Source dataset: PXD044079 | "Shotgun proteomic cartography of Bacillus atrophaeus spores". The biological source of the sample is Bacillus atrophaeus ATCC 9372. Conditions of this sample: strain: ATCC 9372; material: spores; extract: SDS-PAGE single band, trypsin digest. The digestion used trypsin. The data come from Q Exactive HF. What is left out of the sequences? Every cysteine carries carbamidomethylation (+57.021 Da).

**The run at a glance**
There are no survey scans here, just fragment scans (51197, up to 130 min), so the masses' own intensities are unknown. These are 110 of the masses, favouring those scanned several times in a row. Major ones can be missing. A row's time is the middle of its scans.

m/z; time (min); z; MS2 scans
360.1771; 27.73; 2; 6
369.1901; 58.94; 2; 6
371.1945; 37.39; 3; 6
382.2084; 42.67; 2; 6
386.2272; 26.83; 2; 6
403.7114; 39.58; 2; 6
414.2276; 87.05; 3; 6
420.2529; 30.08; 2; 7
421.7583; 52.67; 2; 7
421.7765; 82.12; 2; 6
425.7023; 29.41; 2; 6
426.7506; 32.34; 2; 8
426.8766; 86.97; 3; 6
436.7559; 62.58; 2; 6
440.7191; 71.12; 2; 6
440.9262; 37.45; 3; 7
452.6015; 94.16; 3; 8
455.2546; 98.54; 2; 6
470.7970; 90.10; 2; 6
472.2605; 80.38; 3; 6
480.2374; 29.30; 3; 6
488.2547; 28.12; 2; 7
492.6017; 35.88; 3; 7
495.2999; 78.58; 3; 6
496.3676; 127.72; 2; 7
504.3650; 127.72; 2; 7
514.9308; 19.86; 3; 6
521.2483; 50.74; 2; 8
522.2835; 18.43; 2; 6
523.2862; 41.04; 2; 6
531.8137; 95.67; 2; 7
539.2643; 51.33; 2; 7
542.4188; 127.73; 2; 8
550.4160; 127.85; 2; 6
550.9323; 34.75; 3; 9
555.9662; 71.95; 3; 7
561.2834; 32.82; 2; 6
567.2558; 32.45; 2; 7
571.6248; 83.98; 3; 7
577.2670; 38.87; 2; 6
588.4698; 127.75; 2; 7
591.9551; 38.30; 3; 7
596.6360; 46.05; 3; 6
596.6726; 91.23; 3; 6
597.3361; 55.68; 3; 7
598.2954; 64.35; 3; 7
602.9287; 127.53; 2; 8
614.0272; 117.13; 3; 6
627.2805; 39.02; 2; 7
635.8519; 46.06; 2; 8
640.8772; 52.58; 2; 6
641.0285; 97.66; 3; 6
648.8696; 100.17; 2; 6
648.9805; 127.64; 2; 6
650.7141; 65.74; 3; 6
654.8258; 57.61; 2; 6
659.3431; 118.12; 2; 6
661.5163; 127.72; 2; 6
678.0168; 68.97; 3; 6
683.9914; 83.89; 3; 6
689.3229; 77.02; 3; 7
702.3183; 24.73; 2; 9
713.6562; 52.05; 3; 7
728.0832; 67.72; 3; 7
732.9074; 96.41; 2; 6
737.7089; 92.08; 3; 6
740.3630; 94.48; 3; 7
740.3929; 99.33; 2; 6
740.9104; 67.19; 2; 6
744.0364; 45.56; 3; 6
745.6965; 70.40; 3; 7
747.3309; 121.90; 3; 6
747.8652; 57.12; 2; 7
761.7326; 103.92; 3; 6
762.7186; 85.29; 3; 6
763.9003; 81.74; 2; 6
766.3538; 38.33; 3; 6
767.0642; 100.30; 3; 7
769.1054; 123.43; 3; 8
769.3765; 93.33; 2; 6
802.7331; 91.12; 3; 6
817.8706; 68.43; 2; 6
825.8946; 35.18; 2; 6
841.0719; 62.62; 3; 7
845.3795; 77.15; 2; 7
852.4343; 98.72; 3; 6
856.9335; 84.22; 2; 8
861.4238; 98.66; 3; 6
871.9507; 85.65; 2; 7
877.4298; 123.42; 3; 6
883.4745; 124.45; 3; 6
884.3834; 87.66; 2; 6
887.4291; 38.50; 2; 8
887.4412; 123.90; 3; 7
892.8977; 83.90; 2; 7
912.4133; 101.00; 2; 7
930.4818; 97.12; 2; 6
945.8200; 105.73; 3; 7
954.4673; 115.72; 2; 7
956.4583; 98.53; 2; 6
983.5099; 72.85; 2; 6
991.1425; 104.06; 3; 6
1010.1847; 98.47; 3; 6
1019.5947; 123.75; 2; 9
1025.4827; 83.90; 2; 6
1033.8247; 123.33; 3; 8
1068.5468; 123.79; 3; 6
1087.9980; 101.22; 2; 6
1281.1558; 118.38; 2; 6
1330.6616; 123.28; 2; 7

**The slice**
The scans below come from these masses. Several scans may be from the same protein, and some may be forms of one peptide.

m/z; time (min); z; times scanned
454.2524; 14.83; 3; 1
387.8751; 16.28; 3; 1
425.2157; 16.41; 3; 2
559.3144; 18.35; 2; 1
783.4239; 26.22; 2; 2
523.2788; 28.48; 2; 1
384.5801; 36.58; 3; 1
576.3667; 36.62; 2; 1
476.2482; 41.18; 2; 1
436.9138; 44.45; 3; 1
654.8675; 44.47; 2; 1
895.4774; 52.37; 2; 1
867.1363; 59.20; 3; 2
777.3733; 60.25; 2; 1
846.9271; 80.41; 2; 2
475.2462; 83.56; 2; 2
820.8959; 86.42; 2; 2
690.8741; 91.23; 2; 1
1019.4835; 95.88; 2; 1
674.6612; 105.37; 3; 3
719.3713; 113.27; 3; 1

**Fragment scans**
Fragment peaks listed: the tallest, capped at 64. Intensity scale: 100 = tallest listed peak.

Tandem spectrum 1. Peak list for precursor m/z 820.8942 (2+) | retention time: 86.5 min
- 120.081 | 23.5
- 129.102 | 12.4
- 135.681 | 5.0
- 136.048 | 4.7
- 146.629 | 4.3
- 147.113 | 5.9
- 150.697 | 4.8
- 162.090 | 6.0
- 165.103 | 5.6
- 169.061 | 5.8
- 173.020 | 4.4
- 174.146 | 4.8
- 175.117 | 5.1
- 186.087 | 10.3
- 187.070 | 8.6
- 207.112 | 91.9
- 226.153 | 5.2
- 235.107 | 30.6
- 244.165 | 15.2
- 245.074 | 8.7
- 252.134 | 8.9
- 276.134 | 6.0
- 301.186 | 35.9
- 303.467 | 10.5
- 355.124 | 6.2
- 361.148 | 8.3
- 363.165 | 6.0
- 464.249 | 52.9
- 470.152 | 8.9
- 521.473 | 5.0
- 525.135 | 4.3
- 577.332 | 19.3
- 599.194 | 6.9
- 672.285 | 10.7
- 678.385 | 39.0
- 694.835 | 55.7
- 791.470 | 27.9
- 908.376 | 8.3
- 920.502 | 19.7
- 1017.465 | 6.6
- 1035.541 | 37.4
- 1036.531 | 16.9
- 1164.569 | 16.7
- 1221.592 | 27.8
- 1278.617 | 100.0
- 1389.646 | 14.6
Fragment assignments: y1+ 147.113 | y2+ 244.165 | y3+ 301.186 | y4+ 464.249 | y5+ 577.332 | y6+ 678.385 | y7+ 791.470 | y8+ 920.502 | y9+ 1035.541 | y10+ 1164.569 | y11+ 1221.592 | y12+ 1278.617 | b2+ 235.107 | b3+ 363.165 | y1-H2O+ 129.102 | y2-H2O+ 226.153 | y13-NH3+ 1389.646 | y13-H2O++ 694.835 | a2+ 207.112 | int GE-H2O 169.061 | int QG 186.087 | int GE 187.070 | int ED 245.074 | int FQ 276.134 | immonium F 120.081
Interpretation: SFQGGEDELTIYGPK [high]
Protein: Ribonuclease Z (rnz, A0ABM5LYM2)

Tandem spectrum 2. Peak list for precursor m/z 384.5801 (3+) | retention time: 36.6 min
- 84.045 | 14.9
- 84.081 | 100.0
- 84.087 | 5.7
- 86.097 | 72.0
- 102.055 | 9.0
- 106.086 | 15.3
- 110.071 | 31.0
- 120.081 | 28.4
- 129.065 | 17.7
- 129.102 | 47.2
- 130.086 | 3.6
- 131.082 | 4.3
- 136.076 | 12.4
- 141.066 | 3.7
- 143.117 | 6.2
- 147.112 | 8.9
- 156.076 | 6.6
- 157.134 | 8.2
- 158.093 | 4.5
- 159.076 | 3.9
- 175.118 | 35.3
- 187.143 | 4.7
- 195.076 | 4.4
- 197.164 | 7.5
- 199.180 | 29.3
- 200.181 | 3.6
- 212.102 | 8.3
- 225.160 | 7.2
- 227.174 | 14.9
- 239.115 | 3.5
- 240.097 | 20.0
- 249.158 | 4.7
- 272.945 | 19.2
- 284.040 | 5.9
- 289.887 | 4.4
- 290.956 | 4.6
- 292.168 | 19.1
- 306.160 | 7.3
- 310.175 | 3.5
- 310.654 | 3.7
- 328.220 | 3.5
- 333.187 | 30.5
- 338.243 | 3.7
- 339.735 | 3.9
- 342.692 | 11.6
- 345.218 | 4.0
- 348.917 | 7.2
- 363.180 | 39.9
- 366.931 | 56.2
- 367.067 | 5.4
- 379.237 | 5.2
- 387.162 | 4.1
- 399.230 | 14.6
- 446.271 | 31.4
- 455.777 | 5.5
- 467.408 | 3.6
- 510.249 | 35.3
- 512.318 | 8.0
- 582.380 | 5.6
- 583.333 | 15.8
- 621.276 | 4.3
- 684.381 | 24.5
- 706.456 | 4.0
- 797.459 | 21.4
Fragment assignments: y1+ 175.118 | y3+ 333.187 | y4+ 446.271 | y5+ 583.333 | y5++ 292.168 | y6+ 684.381 | y6++ 342.692 | y7+ 797.459 | y7++ 399.230 | y8++ 455.777 | y9++ 512.318 | b6+ 706.456 | y1-NH3+ 158.093 | b2-NH3+ 225.160 | b3-NH3+ 338.243 | b6-NH3++ 345.218 | int ILT 328.220 | immonium K-NH3 84.081 | immonium L/I 86.097 | immonium H 110.071
Interpretation: KLILTHISAR [high]
Protein: Ribonuclease Z (rnz, A0ABM5LYM2)

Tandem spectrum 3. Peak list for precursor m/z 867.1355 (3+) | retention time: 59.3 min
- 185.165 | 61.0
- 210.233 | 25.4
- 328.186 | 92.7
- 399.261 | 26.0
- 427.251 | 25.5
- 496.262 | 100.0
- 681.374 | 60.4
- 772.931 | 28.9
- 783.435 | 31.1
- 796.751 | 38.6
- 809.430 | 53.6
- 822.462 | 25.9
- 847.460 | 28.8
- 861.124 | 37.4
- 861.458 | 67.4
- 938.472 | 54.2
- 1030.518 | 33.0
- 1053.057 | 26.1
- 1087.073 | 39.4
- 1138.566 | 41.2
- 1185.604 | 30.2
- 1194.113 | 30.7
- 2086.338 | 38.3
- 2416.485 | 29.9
Fragment assignments: y4+ 496.262 | y6+ 681.374 | y7+ 809.430 | y8+ 938.472 | y10+ 1138.566 | y15++ 783.435 | y16++ 847.460 | y19++ 1030.518 | y20++ 1087.073 | y22++ 1194.113 | b3+ 328.186 | b4+ 427.251 | y22-NH3++ 1185.604 | b15-H2O++ 772.931 | b16-H2O++ 822.462 | a2+ 185.165 | parent-H2O+++ 861.124 | parent-NH3+++ 861.458
Interpretation: VLDVLDNHKVGSLATVEQGKPHSR [fairly high]
Protein: General stress protein (BATR1942_20825, A0ABM5M4J8)

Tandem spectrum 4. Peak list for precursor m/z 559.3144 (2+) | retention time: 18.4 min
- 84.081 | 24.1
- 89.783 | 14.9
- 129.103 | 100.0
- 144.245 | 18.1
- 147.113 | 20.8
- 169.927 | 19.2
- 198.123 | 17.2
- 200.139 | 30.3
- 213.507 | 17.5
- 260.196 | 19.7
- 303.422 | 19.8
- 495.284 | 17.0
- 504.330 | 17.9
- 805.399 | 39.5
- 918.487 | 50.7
Fragment assignments: y1+ 147.113 | y2+ 260.196 | y7+ 805.399 | y8+ 918.487 | b2+ 200.139 | y1-H2O+ 129.103 | immonium K-NH3 84.081
Interpretation: AKLNNSTELK [fairly high]
Protein: General stress protein (BATR1942_20825, A0ABM5M4J8)

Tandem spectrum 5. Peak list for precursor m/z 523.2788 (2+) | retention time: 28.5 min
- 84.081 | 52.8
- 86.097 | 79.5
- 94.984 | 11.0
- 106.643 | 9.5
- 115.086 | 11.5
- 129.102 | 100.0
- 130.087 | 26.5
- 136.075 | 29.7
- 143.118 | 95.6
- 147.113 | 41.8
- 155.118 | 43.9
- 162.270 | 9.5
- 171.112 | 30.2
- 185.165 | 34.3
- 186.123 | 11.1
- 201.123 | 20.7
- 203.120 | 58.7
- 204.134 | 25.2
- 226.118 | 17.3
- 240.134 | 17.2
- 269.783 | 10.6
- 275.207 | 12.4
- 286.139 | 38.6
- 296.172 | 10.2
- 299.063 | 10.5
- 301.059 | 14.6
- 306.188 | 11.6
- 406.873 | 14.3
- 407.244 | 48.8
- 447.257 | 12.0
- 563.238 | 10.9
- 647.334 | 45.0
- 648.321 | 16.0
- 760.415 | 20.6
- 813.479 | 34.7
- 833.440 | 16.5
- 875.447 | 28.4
Fragment assignments: y1+ 147.113 | y2+ 204.134 | y4+ 447.257 | y6+ 647.334 | y7+ 760.415 | y8+ 875.447 | b2+ 171.112 | b3+ 286.139 | y1-H2O+ 129.102 | y1-NH3+ 130.087 | y2-H2O+ 186.123 | a2+ 143.118 | immonium K-NH3 84.081 | immonium L/I 86.097
Interpretation: GIDLAEKDGK [high]
Protein: Forespore protein required for alternative engulfment (BATR1942_16195, A0ABN3ZGV1)

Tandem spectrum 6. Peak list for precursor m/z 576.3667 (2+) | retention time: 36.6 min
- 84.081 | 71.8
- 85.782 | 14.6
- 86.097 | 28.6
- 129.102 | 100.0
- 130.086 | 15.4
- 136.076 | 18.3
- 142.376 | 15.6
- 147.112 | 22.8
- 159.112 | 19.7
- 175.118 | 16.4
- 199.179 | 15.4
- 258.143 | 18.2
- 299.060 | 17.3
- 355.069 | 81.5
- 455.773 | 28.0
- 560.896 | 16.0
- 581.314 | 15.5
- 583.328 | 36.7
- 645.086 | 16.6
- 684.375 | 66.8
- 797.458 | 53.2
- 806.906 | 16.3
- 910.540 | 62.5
The same neutral mass as scan 2, at another charge and at about the same time. The peaks in common include scan 2's y1+, y5+, y6+, y7+ and y8++.
Fragment assignments: y1+ 175.118 | y5+ 583.328 | y6+ 684.375 | y7+ 797.458 | y8+ 910.540 | y8++ 455.773 | immonium K-NH3 84.081 | immonium L/I 86.097
Interpretation: KLILTHISAR [high]
Protein: Ribonuclease Z (rnz, A0ABM5LYM2)

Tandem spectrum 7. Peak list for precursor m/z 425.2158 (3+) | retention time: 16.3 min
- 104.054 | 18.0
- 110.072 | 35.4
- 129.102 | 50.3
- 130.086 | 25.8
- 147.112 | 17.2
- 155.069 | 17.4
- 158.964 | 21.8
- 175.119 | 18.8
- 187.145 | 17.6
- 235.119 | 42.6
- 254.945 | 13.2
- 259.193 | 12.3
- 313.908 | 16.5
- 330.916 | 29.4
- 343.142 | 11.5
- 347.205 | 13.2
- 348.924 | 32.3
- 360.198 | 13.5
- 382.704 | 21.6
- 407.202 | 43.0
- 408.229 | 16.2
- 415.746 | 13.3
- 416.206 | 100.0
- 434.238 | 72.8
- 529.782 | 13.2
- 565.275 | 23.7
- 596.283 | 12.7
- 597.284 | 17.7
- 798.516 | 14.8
Fragment assignments: y1+ 175.119 | y3+ 347.205 | y4+ 434.238 | y5+ 565.275 | y9++ 529.782 | b6+ 596.283 | immonium M 104.054 | immonium H 110.072
Interpretation: SGAHKDIMSATR [high]
Protein: Signal peptide peptidase (BATR1942_12500, A0ABM5M090)

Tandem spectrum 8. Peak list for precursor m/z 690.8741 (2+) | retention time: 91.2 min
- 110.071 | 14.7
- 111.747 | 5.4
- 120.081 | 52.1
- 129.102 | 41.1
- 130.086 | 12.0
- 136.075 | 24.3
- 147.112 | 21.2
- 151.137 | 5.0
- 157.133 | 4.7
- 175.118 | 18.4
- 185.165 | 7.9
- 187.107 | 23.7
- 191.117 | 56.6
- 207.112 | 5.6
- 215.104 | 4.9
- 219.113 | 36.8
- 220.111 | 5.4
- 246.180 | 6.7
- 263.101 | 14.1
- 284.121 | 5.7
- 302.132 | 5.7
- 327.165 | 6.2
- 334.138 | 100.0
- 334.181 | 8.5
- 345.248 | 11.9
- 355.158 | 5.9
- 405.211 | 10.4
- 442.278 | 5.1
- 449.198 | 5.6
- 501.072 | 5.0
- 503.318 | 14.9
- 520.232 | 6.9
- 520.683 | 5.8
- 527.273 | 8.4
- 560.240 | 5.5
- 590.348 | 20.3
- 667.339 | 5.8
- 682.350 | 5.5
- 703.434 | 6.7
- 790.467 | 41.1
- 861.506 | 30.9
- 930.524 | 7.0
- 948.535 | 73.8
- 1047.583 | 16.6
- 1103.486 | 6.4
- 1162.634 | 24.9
Fragment assignments: y1+ 147.112 | y2+ 246.180 | y3+ 345.248 | y5+ 503.318 | y6+ 590.348 | y7+ 703.434 | y8+ 790.467 | y9+ 861.506 | y10+ 948.535 | y12+ 1162.634 | b2+ 219.113 | b3+ 334.138 | b5+ 520.232 | y1-H2O+ 129.102 | y1-NH3+ 130.086 | y10-H2O+ 930.524 | a2+ 191.117 | parent-NH3++ 682.350 | int VS 187.107 | int DV 215.104 | int FD 263.101 | int DVS-H2O 284.121 | int DVS 302.132 | immonium F 120.081
Interpretation: AFDVSASLSGTVVK [high]
Protein: Forespore protein required for alternative engulfment (BATR1942_16195, A0ABN3ZGV1)

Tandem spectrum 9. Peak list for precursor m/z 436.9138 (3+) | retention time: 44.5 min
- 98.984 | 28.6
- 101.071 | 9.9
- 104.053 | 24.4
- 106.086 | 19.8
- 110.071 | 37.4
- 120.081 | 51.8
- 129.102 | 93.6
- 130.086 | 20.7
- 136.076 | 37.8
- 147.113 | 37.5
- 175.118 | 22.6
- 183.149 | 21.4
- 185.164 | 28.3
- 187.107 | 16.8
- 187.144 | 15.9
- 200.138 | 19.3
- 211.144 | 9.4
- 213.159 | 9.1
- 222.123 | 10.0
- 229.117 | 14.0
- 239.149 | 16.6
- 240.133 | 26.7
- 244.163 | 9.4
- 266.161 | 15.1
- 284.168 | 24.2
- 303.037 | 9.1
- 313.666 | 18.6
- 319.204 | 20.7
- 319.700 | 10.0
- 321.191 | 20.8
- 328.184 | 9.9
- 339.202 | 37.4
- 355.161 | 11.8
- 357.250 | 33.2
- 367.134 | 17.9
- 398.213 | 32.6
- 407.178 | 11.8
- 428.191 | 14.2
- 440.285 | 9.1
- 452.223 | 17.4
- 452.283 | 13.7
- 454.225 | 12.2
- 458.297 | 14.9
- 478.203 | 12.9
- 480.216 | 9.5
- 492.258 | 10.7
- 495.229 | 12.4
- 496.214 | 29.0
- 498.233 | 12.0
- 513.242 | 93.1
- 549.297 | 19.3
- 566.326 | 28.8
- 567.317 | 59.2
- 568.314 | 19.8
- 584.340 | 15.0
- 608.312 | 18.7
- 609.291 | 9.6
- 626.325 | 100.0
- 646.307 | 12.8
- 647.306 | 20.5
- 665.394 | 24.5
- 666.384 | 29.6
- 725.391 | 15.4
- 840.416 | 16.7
Fragment assignments: y1+ 147.113 | y2+ 284.168 | y3+ 398.213 | y4+ 513.242 | y5+ 626.325 | y5++ 313.666 | y6+ 725.391 | y7+ 840.416 | b5+ 584.340 | y1-H2O+ 129.102 | y1-NH3+ 130.086 | y2-H2O+ 266.161 | y4-H2O+ 495.229 | y4-NH3+ 496.214 | y5-H2O+ 608.312 | y5-NH3+ 609.291 | b2-H2O+ 239.149 | b2-NH3+ 240.133 | b2-H2O++ 120.081 | b3-NH3+ 339.202 | b4-NH3+ 452.283 | b5-H2O+ 566.326 | b5-NH3+ 567.317 | b6-H2O+ 665.394 | b6-NH3+ 666.384 | a1+ 101.071 | int VL-CO 185.164 | int VL 213.159 | int LD 229.117 | int VLD 328.184 | int DNH 367.134 | int LDNH 480.216 | immonium H 110.071
Interpretation: QKVLDVLDNHK [high]
Protein: General stress protein (BATR1942_20825, A0ABM5M4J8)

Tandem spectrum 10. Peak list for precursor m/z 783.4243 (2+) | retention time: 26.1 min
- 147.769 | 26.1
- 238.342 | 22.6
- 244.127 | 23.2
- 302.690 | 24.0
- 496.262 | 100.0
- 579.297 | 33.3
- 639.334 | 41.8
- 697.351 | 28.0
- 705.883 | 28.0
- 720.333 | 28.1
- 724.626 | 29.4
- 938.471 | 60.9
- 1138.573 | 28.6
Fragment assignments: y4+ 496.262 | y8+ 938.471 | b3+ 244.127
Interpretation: VGSLATVEQGKPHSR [low]
Protein: General stress protein (BATR1942_20825, A0ABM5M4J8), if the peptide is right

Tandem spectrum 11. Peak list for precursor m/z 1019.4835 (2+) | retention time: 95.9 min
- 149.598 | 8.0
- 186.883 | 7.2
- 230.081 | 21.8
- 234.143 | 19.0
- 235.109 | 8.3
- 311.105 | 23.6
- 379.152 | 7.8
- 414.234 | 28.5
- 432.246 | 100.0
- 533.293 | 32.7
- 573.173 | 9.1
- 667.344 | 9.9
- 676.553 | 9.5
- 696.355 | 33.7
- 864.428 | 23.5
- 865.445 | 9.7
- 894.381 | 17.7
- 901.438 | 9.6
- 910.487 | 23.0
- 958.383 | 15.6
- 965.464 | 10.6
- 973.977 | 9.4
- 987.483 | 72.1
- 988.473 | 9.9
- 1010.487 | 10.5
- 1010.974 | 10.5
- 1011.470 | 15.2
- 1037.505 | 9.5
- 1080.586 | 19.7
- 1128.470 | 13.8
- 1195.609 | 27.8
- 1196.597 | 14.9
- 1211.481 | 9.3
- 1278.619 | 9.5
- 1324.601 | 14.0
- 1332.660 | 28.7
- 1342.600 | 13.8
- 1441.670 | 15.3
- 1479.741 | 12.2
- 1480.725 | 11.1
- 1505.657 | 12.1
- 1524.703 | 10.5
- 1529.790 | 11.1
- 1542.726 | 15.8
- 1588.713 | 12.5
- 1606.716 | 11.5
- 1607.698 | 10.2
Fragment assignments: y2+ 234.143 | y4+ 432.246 | y5+ 533.293 | y6+ 696.355 | y8+ 910.487 | y10+ 1080.586 | y11+ 1195.609 | y12+ 1332.660 | y13+ 1479.741 | y15++ 864.428 | b2+ 311.105 | b7+ 958.383 | b9+ 1128.470 | b11+ 1342.600 | b12+ 1505.657 | b13+ 1606.716 | y4-H2O+ 414.234 | b11-H2O+ 1324.601 | b12-CH4SO+ 1441.670 | b13-CH4SO+ 1542.726 | b13-H2O+ 1588.713 | parent-CH4SO++ 987.483 | parent-H2O++ 1010.487 | parent-NH3++ 1010.974 | parent-NH3++ isotope 1011.470
Interpretation: YM[+15.9949]TFFHDGLTIYTPTSK [high]
Protein: General stress protein (BATR1942_20825, A0ABM5M4J8)

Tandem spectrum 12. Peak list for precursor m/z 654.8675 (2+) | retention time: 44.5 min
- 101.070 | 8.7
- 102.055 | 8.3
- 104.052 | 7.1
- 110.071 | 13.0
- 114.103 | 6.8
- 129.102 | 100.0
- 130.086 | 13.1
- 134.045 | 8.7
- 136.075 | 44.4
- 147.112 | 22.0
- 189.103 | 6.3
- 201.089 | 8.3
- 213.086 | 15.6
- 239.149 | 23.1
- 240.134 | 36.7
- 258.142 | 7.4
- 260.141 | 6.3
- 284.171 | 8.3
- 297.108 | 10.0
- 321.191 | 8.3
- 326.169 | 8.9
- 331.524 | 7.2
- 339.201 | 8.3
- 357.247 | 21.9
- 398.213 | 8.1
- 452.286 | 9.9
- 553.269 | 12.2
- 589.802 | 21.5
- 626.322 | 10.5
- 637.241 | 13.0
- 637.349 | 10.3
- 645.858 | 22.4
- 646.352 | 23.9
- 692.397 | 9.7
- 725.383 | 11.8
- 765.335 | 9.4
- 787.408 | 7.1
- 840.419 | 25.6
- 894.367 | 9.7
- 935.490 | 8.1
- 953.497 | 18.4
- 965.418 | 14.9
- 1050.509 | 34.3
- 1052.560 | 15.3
Same neutral mass as scan 9, at another charge and at about the same time. Recurring here: that scan's y1+, y2+, y3+, y5+, y6+ and y7+.
Fragment assignments: y1+ 147.112 | y2+ 284.171 | y3+ 398.213 | y5+ 626.322 | y6+ 725.383 | y7+ 840.419 | y8+ 953.497 | y9+ 1052.560 | y1-H2O+ 129.102 | y1-NH3+ 130.086 | y8-H2O+ 935.490 | b2-H2O+ 239.149 | b2-NH3+ 240.134 | b3-NH3+ 339.201 | b4-NH3+ 452.286 | a1+ 101.070 | parent-H2O++ 645.858 | parent-NH3++ 646.352 | immonium H 110.071
Interpretation: QKVLDVLDNHK [high]
Protein: General stress protein (BATR1942_20825, A0ABM5M4J8)

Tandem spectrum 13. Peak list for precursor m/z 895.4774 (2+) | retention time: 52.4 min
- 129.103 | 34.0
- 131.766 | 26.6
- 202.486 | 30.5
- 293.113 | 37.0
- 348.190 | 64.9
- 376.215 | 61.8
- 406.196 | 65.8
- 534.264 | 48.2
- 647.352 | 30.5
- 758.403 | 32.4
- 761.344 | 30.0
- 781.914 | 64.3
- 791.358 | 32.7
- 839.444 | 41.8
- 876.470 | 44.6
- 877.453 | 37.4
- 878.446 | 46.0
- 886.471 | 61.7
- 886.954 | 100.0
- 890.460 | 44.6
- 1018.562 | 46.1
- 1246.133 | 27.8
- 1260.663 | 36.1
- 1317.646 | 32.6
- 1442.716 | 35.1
Fragment assignments: y3+ 348.190 | y4+ 534.264 | y5+ 647.352 | y7+ 890.460 | y8+ 1018.562 | y13++ 781.914 | y1-H2O+ 129.103 | parent-H2O++ 886.471 | parent-NH3++ 886.954
Interpretation: LNNSTELKDKLWNSK [fairly high]
Protein: General stress protein (BATR1942_20825, A0ABM5M4J8)

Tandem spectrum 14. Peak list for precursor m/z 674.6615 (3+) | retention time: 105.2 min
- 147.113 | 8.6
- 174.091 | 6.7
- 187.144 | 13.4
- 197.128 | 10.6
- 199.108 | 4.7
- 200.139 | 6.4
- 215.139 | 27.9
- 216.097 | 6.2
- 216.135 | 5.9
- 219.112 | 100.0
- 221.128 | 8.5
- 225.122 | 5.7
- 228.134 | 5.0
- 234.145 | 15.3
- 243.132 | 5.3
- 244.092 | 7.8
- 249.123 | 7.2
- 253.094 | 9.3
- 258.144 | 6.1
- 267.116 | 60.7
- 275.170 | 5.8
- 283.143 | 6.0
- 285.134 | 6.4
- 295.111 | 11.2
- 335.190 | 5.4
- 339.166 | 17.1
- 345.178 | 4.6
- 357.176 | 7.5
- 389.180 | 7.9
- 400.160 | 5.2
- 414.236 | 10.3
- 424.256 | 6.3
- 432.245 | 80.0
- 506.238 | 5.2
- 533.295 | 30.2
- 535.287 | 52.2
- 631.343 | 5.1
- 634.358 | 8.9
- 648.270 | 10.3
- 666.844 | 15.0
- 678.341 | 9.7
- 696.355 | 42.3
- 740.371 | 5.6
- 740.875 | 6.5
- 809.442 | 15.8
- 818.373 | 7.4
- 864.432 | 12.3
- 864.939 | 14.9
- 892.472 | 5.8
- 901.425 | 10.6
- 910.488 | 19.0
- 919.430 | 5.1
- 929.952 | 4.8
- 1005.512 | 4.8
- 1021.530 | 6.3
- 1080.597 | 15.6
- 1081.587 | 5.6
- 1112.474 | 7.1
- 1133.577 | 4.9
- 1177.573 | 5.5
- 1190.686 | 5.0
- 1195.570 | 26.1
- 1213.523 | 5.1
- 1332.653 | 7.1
Against scan 11, the neutral mass is about 15.99 Da lighter. The peaks in common include that scan's y2+, y4+, y5+, y6+, y8+, y10+, y12+ and y15++. Moved by the same mass: that scan's b2+ to 295.111, b9+ to 1112.474.
Fragment assignments: y1+ 147.113 | y2+ 234.145 | y3+ 335.190 | y4+ 432.245 | y5+ 533.295 | y6+ 696.355 | y7+ 809.442 | y8+ 910.488 | y10+ 1080.597 | y12+ 1332.653 | y12++ 666.844 | y13++ 740.371 | y15++ 864.432 | y16++ 929.952 | b2+ 295.111 | b9+ 1112.474 | b10+ 1213.523 | y2-H2O+ 216.135 | y4-H2O+ 414.236 | y5-H2O++ 258.144 | y6-H2O+ 678.341 | y8-H2O+ 892.472 | a2+ 267.116 | int LT-CO 187.144 | int LT-H2O 197.128 | int TP 199.108 | int LT 215.139 | int TF-CO 221.128 | int TF 249.123 | int HD 253.094 | int FH 285.134 | int FHD 400.160 | y13++ isotope 740.875 | y15++ isotope 864.939
Interpretation: YMTFFHDGLTIYTPTSK [high]
Protein: General stress protein (BATR1942_20825, A0ABM5M4J8)

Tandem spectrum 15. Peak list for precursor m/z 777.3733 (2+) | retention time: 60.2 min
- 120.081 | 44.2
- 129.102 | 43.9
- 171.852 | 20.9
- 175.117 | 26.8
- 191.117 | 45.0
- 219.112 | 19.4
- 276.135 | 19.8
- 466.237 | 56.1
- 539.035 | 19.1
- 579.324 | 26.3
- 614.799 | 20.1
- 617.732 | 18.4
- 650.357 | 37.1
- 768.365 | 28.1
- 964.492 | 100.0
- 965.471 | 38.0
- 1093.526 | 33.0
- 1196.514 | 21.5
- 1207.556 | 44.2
Fragment assignments: y1+ 175.117 | y3+ 466.237 | y4+ 579.324 | y5+ 650.357 | y8+ 964.492 | y9+ 1093.526 | y10+ 1207.556 | b2+ 219.112 | a2+ 191.117 | parent-H2O++ 768.365 | int FQ 276.135 | immonium F 120.081
Interpretation: AFQNEGEQALYQR [high]
Protein: Transcriptional regulator MtlR (BATR1942_20800, A0ABM5M4C4)

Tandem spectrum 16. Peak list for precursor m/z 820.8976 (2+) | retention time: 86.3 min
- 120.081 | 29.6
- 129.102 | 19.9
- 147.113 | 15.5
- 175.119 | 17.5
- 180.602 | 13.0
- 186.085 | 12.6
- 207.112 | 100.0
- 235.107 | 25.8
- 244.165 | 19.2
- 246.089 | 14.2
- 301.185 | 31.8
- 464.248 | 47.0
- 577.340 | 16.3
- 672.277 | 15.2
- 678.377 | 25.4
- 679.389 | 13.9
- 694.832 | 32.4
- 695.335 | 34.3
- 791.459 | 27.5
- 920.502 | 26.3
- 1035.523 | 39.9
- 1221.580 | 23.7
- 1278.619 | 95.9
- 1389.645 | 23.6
The same precursor as scan 1 and at about the same time. The peaks in common include that scan's y4+, y5+, y6+, y7+, y8+, y9+, y11+ and y12+.
Fragment assignments: y1+ 147.113 | y2+ 244.165 | y3+ 301.185 | y4+ 464.248 | y5+ 577.340 | y6+ 678.377 | y7+ 791.459 | y8+ 920.502 | y9+ 1035.523 | y11+ 1221.580 | y12+ 1278.619 | b2+ 235.107 | y1-H2O+ 129.102 | y13-NH3+ 1389.645 | y13-H2O++ 694.832 | y13-NH3++ 695.335 | a2+ 207.112 | int QG 186.085 | immonium F 120.081
Interpretation: SFQGGEDELTIYGPK [high]
Protein: Ribonuclease Z (rnz, A0ABM5LYM2)

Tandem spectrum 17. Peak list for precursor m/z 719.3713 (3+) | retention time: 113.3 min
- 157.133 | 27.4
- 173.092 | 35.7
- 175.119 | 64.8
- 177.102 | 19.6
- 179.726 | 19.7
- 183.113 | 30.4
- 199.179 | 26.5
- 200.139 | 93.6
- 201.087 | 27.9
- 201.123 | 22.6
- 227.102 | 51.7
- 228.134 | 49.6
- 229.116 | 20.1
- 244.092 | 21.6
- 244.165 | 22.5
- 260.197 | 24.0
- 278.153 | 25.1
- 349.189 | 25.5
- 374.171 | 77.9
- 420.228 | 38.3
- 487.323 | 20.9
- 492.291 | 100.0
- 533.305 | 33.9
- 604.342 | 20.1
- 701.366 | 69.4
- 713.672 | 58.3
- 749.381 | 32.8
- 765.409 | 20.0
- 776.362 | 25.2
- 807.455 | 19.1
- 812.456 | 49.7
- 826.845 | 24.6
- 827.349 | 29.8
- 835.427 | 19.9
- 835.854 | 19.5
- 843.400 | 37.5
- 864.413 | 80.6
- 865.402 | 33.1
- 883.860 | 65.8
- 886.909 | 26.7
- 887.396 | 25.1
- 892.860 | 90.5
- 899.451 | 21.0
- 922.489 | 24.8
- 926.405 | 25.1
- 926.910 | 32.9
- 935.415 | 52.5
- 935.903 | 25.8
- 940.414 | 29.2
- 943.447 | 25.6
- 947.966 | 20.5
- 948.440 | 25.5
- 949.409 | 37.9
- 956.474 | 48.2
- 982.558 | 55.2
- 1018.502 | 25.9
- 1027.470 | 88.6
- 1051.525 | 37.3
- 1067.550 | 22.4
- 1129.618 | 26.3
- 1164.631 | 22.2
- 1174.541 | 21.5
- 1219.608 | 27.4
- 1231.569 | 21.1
Fragment assignments: y2+ 278.153 | y3+ 349.189 | y4+ 420.228 | y5+ 533.305 | y7+ 749.381 | y8+ 864.413 | y9+ 1027.470 | y10+ 1174.541 | y11+ 1231.569 | b7+ 812.456 | b9+ 982.558 | b10+ 1129.618
Interpretation: KLNLVDELGFYDDTIAAMK [high]
Protein: Signal peptide peptidase (BATR1942_12500, A0ABM5M090)

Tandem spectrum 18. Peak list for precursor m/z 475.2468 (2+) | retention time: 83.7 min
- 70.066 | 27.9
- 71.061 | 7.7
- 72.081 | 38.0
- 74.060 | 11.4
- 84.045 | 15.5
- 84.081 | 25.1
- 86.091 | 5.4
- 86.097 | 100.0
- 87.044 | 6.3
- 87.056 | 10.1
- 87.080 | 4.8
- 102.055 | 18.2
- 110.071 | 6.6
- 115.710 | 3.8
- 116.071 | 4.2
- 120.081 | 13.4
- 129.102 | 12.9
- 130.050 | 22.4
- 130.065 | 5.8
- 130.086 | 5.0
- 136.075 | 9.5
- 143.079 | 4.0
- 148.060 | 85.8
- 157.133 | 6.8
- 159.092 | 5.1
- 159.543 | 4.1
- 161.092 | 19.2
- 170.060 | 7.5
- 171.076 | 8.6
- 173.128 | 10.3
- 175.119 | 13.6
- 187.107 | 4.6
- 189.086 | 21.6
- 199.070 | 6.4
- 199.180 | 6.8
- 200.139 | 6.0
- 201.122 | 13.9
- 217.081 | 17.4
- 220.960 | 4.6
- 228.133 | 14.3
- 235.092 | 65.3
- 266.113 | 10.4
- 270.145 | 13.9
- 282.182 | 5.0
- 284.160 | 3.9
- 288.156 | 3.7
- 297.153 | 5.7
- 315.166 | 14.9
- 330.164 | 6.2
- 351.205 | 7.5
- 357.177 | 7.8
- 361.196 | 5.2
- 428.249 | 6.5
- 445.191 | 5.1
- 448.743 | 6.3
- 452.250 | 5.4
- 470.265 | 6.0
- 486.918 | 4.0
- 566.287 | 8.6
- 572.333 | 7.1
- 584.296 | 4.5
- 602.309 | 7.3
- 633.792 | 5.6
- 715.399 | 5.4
Fragment assignments: y1+ 148.060 | y2+ 235.092 | b2+ 189.086 | b3+ 288.156 | b6+ 602.309 | b7+ 715.399 | y1-H2O+ 130.050 | y2-H2O+ 217.081 | y3-H2O+ 330.164 | y4-NH3+ 445.191 | b2-H2O+ 171.076 | b3-H2O+ 270.145 | b4-H2O+ 357.177 | b5-H2O+ 470.265 | b6-H2O+ 584.296 | a1+ 74.060 | a2+ 161.092 | int SL-CO 173.128 | int SV 187.107 | int LN-CO 200.139 | int SL 201.122 | int LN 228.133 | int SLN-H2O 297.153 | int SLN 315.166 | int SLNL 428.249 | immonium V 72.081 | immonium E-H2O 84.045 | immonium L/I 86.097 | immonium N 87.056 | immonium E 102.055
Interpretation: TSVSLNLSE [high]
Protein: General stress protein (BATR1942_20825, A0ABM5M4J8)

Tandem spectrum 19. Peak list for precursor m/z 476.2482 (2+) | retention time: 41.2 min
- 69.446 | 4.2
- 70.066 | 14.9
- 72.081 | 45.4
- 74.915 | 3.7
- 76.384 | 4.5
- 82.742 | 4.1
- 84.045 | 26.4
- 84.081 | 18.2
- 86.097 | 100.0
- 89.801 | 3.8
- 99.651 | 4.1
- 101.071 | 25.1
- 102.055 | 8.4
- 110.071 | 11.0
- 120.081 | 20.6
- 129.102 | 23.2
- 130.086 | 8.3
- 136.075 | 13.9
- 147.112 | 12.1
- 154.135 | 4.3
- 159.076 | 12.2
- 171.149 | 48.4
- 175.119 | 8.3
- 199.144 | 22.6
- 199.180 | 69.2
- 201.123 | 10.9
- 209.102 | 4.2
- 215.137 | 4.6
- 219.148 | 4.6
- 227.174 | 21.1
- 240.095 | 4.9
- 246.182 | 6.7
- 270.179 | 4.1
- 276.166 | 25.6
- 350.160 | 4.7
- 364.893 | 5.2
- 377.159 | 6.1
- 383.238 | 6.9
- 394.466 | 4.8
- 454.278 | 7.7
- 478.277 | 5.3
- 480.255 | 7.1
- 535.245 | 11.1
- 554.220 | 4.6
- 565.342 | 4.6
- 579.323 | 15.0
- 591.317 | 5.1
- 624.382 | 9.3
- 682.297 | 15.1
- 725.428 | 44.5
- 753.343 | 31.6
Fragment assignments: y1+ 175.119 | y2+ 276.166 | y5+ 535.245 | y7+ 753.343 | b2+ 199.144 | b3+ 270.179 | a2+ 171.149 | immonium V 72.081 | immonium F 120.081
Interpretation: VVAFSGDTR [high]
Protein: Ribonuclease Z (rnz, A0ABM5LYM2)
Looks chimeric with: LITGIAHVK/2 at m/z 476.30, with y1+ 147.112 | b2+ 227.174 | y2+ 246.182 | y3+ 383.238 | y4+ 454.278 | y6+ 624.382 | y7+ 725.428

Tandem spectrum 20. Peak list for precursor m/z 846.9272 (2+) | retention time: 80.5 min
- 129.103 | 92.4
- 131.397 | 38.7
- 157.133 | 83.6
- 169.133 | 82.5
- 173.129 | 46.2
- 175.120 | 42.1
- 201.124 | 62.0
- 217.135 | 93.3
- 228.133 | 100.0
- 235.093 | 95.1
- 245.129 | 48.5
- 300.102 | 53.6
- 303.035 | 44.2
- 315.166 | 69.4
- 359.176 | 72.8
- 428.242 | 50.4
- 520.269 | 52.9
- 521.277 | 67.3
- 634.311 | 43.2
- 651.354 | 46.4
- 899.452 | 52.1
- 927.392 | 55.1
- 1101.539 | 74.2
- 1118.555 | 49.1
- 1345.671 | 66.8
Fragment assignments: y2+ 235.093 | b2+ 245.129 | b3+ 359.176 | b11+ 1118.555 | b13+ 1345.671 | b11-NH3+ 1101.539 | a2+ 217.135 | int GEK 315.166
Interpretation: LMNAGEKTSVSLNLSE [fairly high]
Protein: General stress protein (BATR1942_20825, A0ABM5M4J8)

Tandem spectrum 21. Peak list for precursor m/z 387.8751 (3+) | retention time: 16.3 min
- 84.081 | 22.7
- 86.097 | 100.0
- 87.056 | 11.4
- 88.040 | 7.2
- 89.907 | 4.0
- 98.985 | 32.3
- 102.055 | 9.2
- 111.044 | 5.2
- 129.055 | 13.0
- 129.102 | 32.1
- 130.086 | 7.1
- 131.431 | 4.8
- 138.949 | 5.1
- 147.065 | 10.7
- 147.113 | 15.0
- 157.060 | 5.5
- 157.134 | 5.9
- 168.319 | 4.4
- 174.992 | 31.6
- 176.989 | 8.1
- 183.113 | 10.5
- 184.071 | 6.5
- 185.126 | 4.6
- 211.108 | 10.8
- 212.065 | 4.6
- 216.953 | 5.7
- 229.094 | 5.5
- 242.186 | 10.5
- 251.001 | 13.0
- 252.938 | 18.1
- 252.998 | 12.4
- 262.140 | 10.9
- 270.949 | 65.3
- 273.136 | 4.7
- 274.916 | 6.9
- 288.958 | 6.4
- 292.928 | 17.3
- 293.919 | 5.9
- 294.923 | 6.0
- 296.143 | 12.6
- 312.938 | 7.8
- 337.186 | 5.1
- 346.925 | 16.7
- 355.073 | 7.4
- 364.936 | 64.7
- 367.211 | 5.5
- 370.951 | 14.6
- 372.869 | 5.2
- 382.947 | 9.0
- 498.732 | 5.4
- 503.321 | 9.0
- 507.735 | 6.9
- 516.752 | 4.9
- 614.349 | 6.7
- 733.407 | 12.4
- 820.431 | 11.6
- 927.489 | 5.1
Fragment assignments: y1+ 147.113 | y2+ 262.140 | y4+ 503.321 | y6+ 733.407 | y6++ 367.211 | y7+ 820.431 | y1-H2O+ 129.102 | y1-NH3+ 130.086 | y5-H2O+ 614.349 | b2-NH3+ 211.108 | immonium K-NH3 84.081 | immonium L/I 86.097 | immonium N 87.056 | immonium D 88.040 | immonium E 102.055
Interpretation: LNNSTELKDK [high]
Protein: General stress protein (BATR1942_20825, A0ABM5M4J8)

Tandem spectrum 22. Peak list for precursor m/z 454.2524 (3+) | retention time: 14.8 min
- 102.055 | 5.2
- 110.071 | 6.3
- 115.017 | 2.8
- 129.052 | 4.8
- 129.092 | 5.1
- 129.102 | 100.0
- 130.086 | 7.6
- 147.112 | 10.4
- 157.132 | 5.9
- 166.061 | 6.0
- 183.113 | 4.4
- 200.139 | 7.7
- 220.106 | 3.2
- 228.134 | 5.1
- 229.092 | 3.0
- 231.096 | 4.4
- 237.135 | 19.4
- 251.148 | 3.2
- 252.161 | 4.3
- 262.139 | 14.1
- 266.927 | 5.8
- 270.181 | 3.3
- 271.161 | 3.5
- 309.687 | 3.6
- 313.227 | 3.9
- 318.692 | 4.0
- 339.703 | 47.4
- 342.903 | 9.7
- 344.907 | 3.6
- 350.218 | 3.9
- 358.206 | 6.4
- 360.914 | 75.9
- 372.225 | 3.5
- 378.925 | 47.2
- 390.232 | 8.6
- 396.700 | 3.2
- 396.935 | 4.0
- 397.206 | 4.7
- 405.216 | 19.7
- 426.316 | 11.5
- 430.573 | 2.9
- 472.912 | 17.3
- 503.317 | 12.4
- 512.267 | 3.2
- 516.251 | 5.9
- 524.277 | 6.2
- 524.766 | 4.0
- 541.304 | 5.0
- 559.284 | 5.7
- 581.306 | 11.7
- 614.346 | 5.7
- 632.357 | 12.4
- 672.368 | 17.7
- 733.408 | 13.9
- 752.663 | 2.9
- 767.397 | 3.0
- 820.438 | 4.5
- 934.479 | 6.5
Relative to scan 21, this peptide measures about 199.13 Da heavier. Recurring here: that scan's y1+, y2+, y4+, y6+ and y7+.
Fragment assignments: y1+ 147.112 | y2+ 262.139 | y3+ 390.232 | y4+ 503.317 | y4++ 252.161 | y5+ 632.357 | y6+ 733.408 | y7+ 820.438 | y8+ 934.479 | y9++ 524.766 | y10++ 581.306 | y11+++ 430.573 | b2+ 200.139 | b3+ 313.227 | b5+ 541.304 | b5++ 271.161 | y1-H2O+ 129.102 | y1-NH3+ 130.086 | y3-H2O+ 372.225 | y5-H2O+ 614.346 | y6-H2O++ 358.206 | y9-NH3++ 516.251 | b2-NH3+ 183.113 | b5-NH3+ 524.277 | immonium E 102.055
Interpretation: AKLNNSTELKDK [high]
Protein: General stress protein (BATR1942_20825, A0ABM5M4J8)

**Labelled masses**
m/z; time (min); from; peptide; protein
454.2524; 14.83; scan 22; AKLNNSTELKDK; General stress protein (A0ABM5M4J8)
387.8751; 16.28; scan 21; LNNSTELKDK; General stress protein (A0ABM5M4J8)
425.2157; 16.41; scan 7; SGAHKDIMSATR; Signal peptide peptidase (A0ABM5M090)
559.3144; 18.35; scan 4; AKLNNSTELK; General stress protein (A0ABM5M4J8)
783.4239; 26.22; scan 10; VGSLATVEQGKPHSR (uncertain); General stress protein (A0ABM5M4J8), if the peptide is right
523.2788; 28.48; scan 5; GIDLAEKDGK; Forespore protein required for alternative engulfment (A0ABN3ZGV1)
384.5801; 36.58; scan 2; KLILTHISAR; rnz
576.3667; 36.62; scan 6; KLILTHISAR; rnz
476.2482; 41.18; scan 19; VVAFSGDTR; rnz
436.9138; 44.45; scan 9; QKVLDVLDNHK; General stress protein (A0ABM5M4J8)
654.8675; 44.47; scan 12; QKVLDVLDNHK; General stress protein (A0ABM5M4J8)
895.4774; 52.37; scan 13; LNNSTELKDKLWNSK; General stress protein (A0ABM5M4J8)
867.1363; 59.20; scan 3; VLDVLDNHKVGSLATVEQGKPHSR; General stress protein (A0ABM5M4J8)
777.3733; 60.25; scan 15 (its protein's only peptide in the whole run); AFQNEGEQALYQR; Transcriptional regulator MtlR (A0ABM5M4C4) (rests on one peptide)
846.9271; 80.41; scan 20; LMNAGEKTSVSLNLSE; General stress protein (A0ABM5M4J8)
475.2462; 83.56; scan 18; TSVSLNLSE; General stress protein (A0ABM5M4J8)
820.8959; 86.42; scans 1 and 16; SFQGGEDELTIYGPK; rnz
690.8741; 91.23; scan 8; AFDVSASLSGTVVK; Forespore protein required for alternative engulfment (A0ABN3ZGV1)
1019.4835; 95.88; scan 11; YM[+15.9949]TFFHDGLTIYTPTSK; General stress protein (A0ABM5M4J8)
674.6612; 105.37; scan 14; YMTFFHDGLTIYTPTSK; General stress protein (A0ABM5M4J8)
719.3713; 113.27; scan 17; KLNLVDELGFYDDTIAAMK; Signal peptide peptidase (A0ABM5M090)

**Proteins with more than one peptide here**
- Scans 1, 2, 6, 16 and 19: 3 peptides of Ribonuclease Z (rnz, A0ABM5LYM2). These scans cover residues 80-94, 205-213 and 264-273 of its 308 residues.
- Scans 3, 4, 9, 11, 12, 13, 14, 18, 20, 21 and 22: 9 peptides of General stress protein (BATR1942_20825, A0ABM5M4J8). These scans cover residues 8-50, 86-102 and 127-142 of its 142 residues. Scan 10 may belong here too.
- Scans 5 and 8: 2 peptides of Forespore protein required for alternative engulfment (BATR1942_16195, A0ABN3ZGV1). These scans cover residues 121-144 of its 295 residues.
- Scans 7 and 17: 2 peptides of Signal peptide peptidase (BATR1942_12500, A0ABM5M090). These scans cover residues 194-205 and 257-275 of its 334 residues.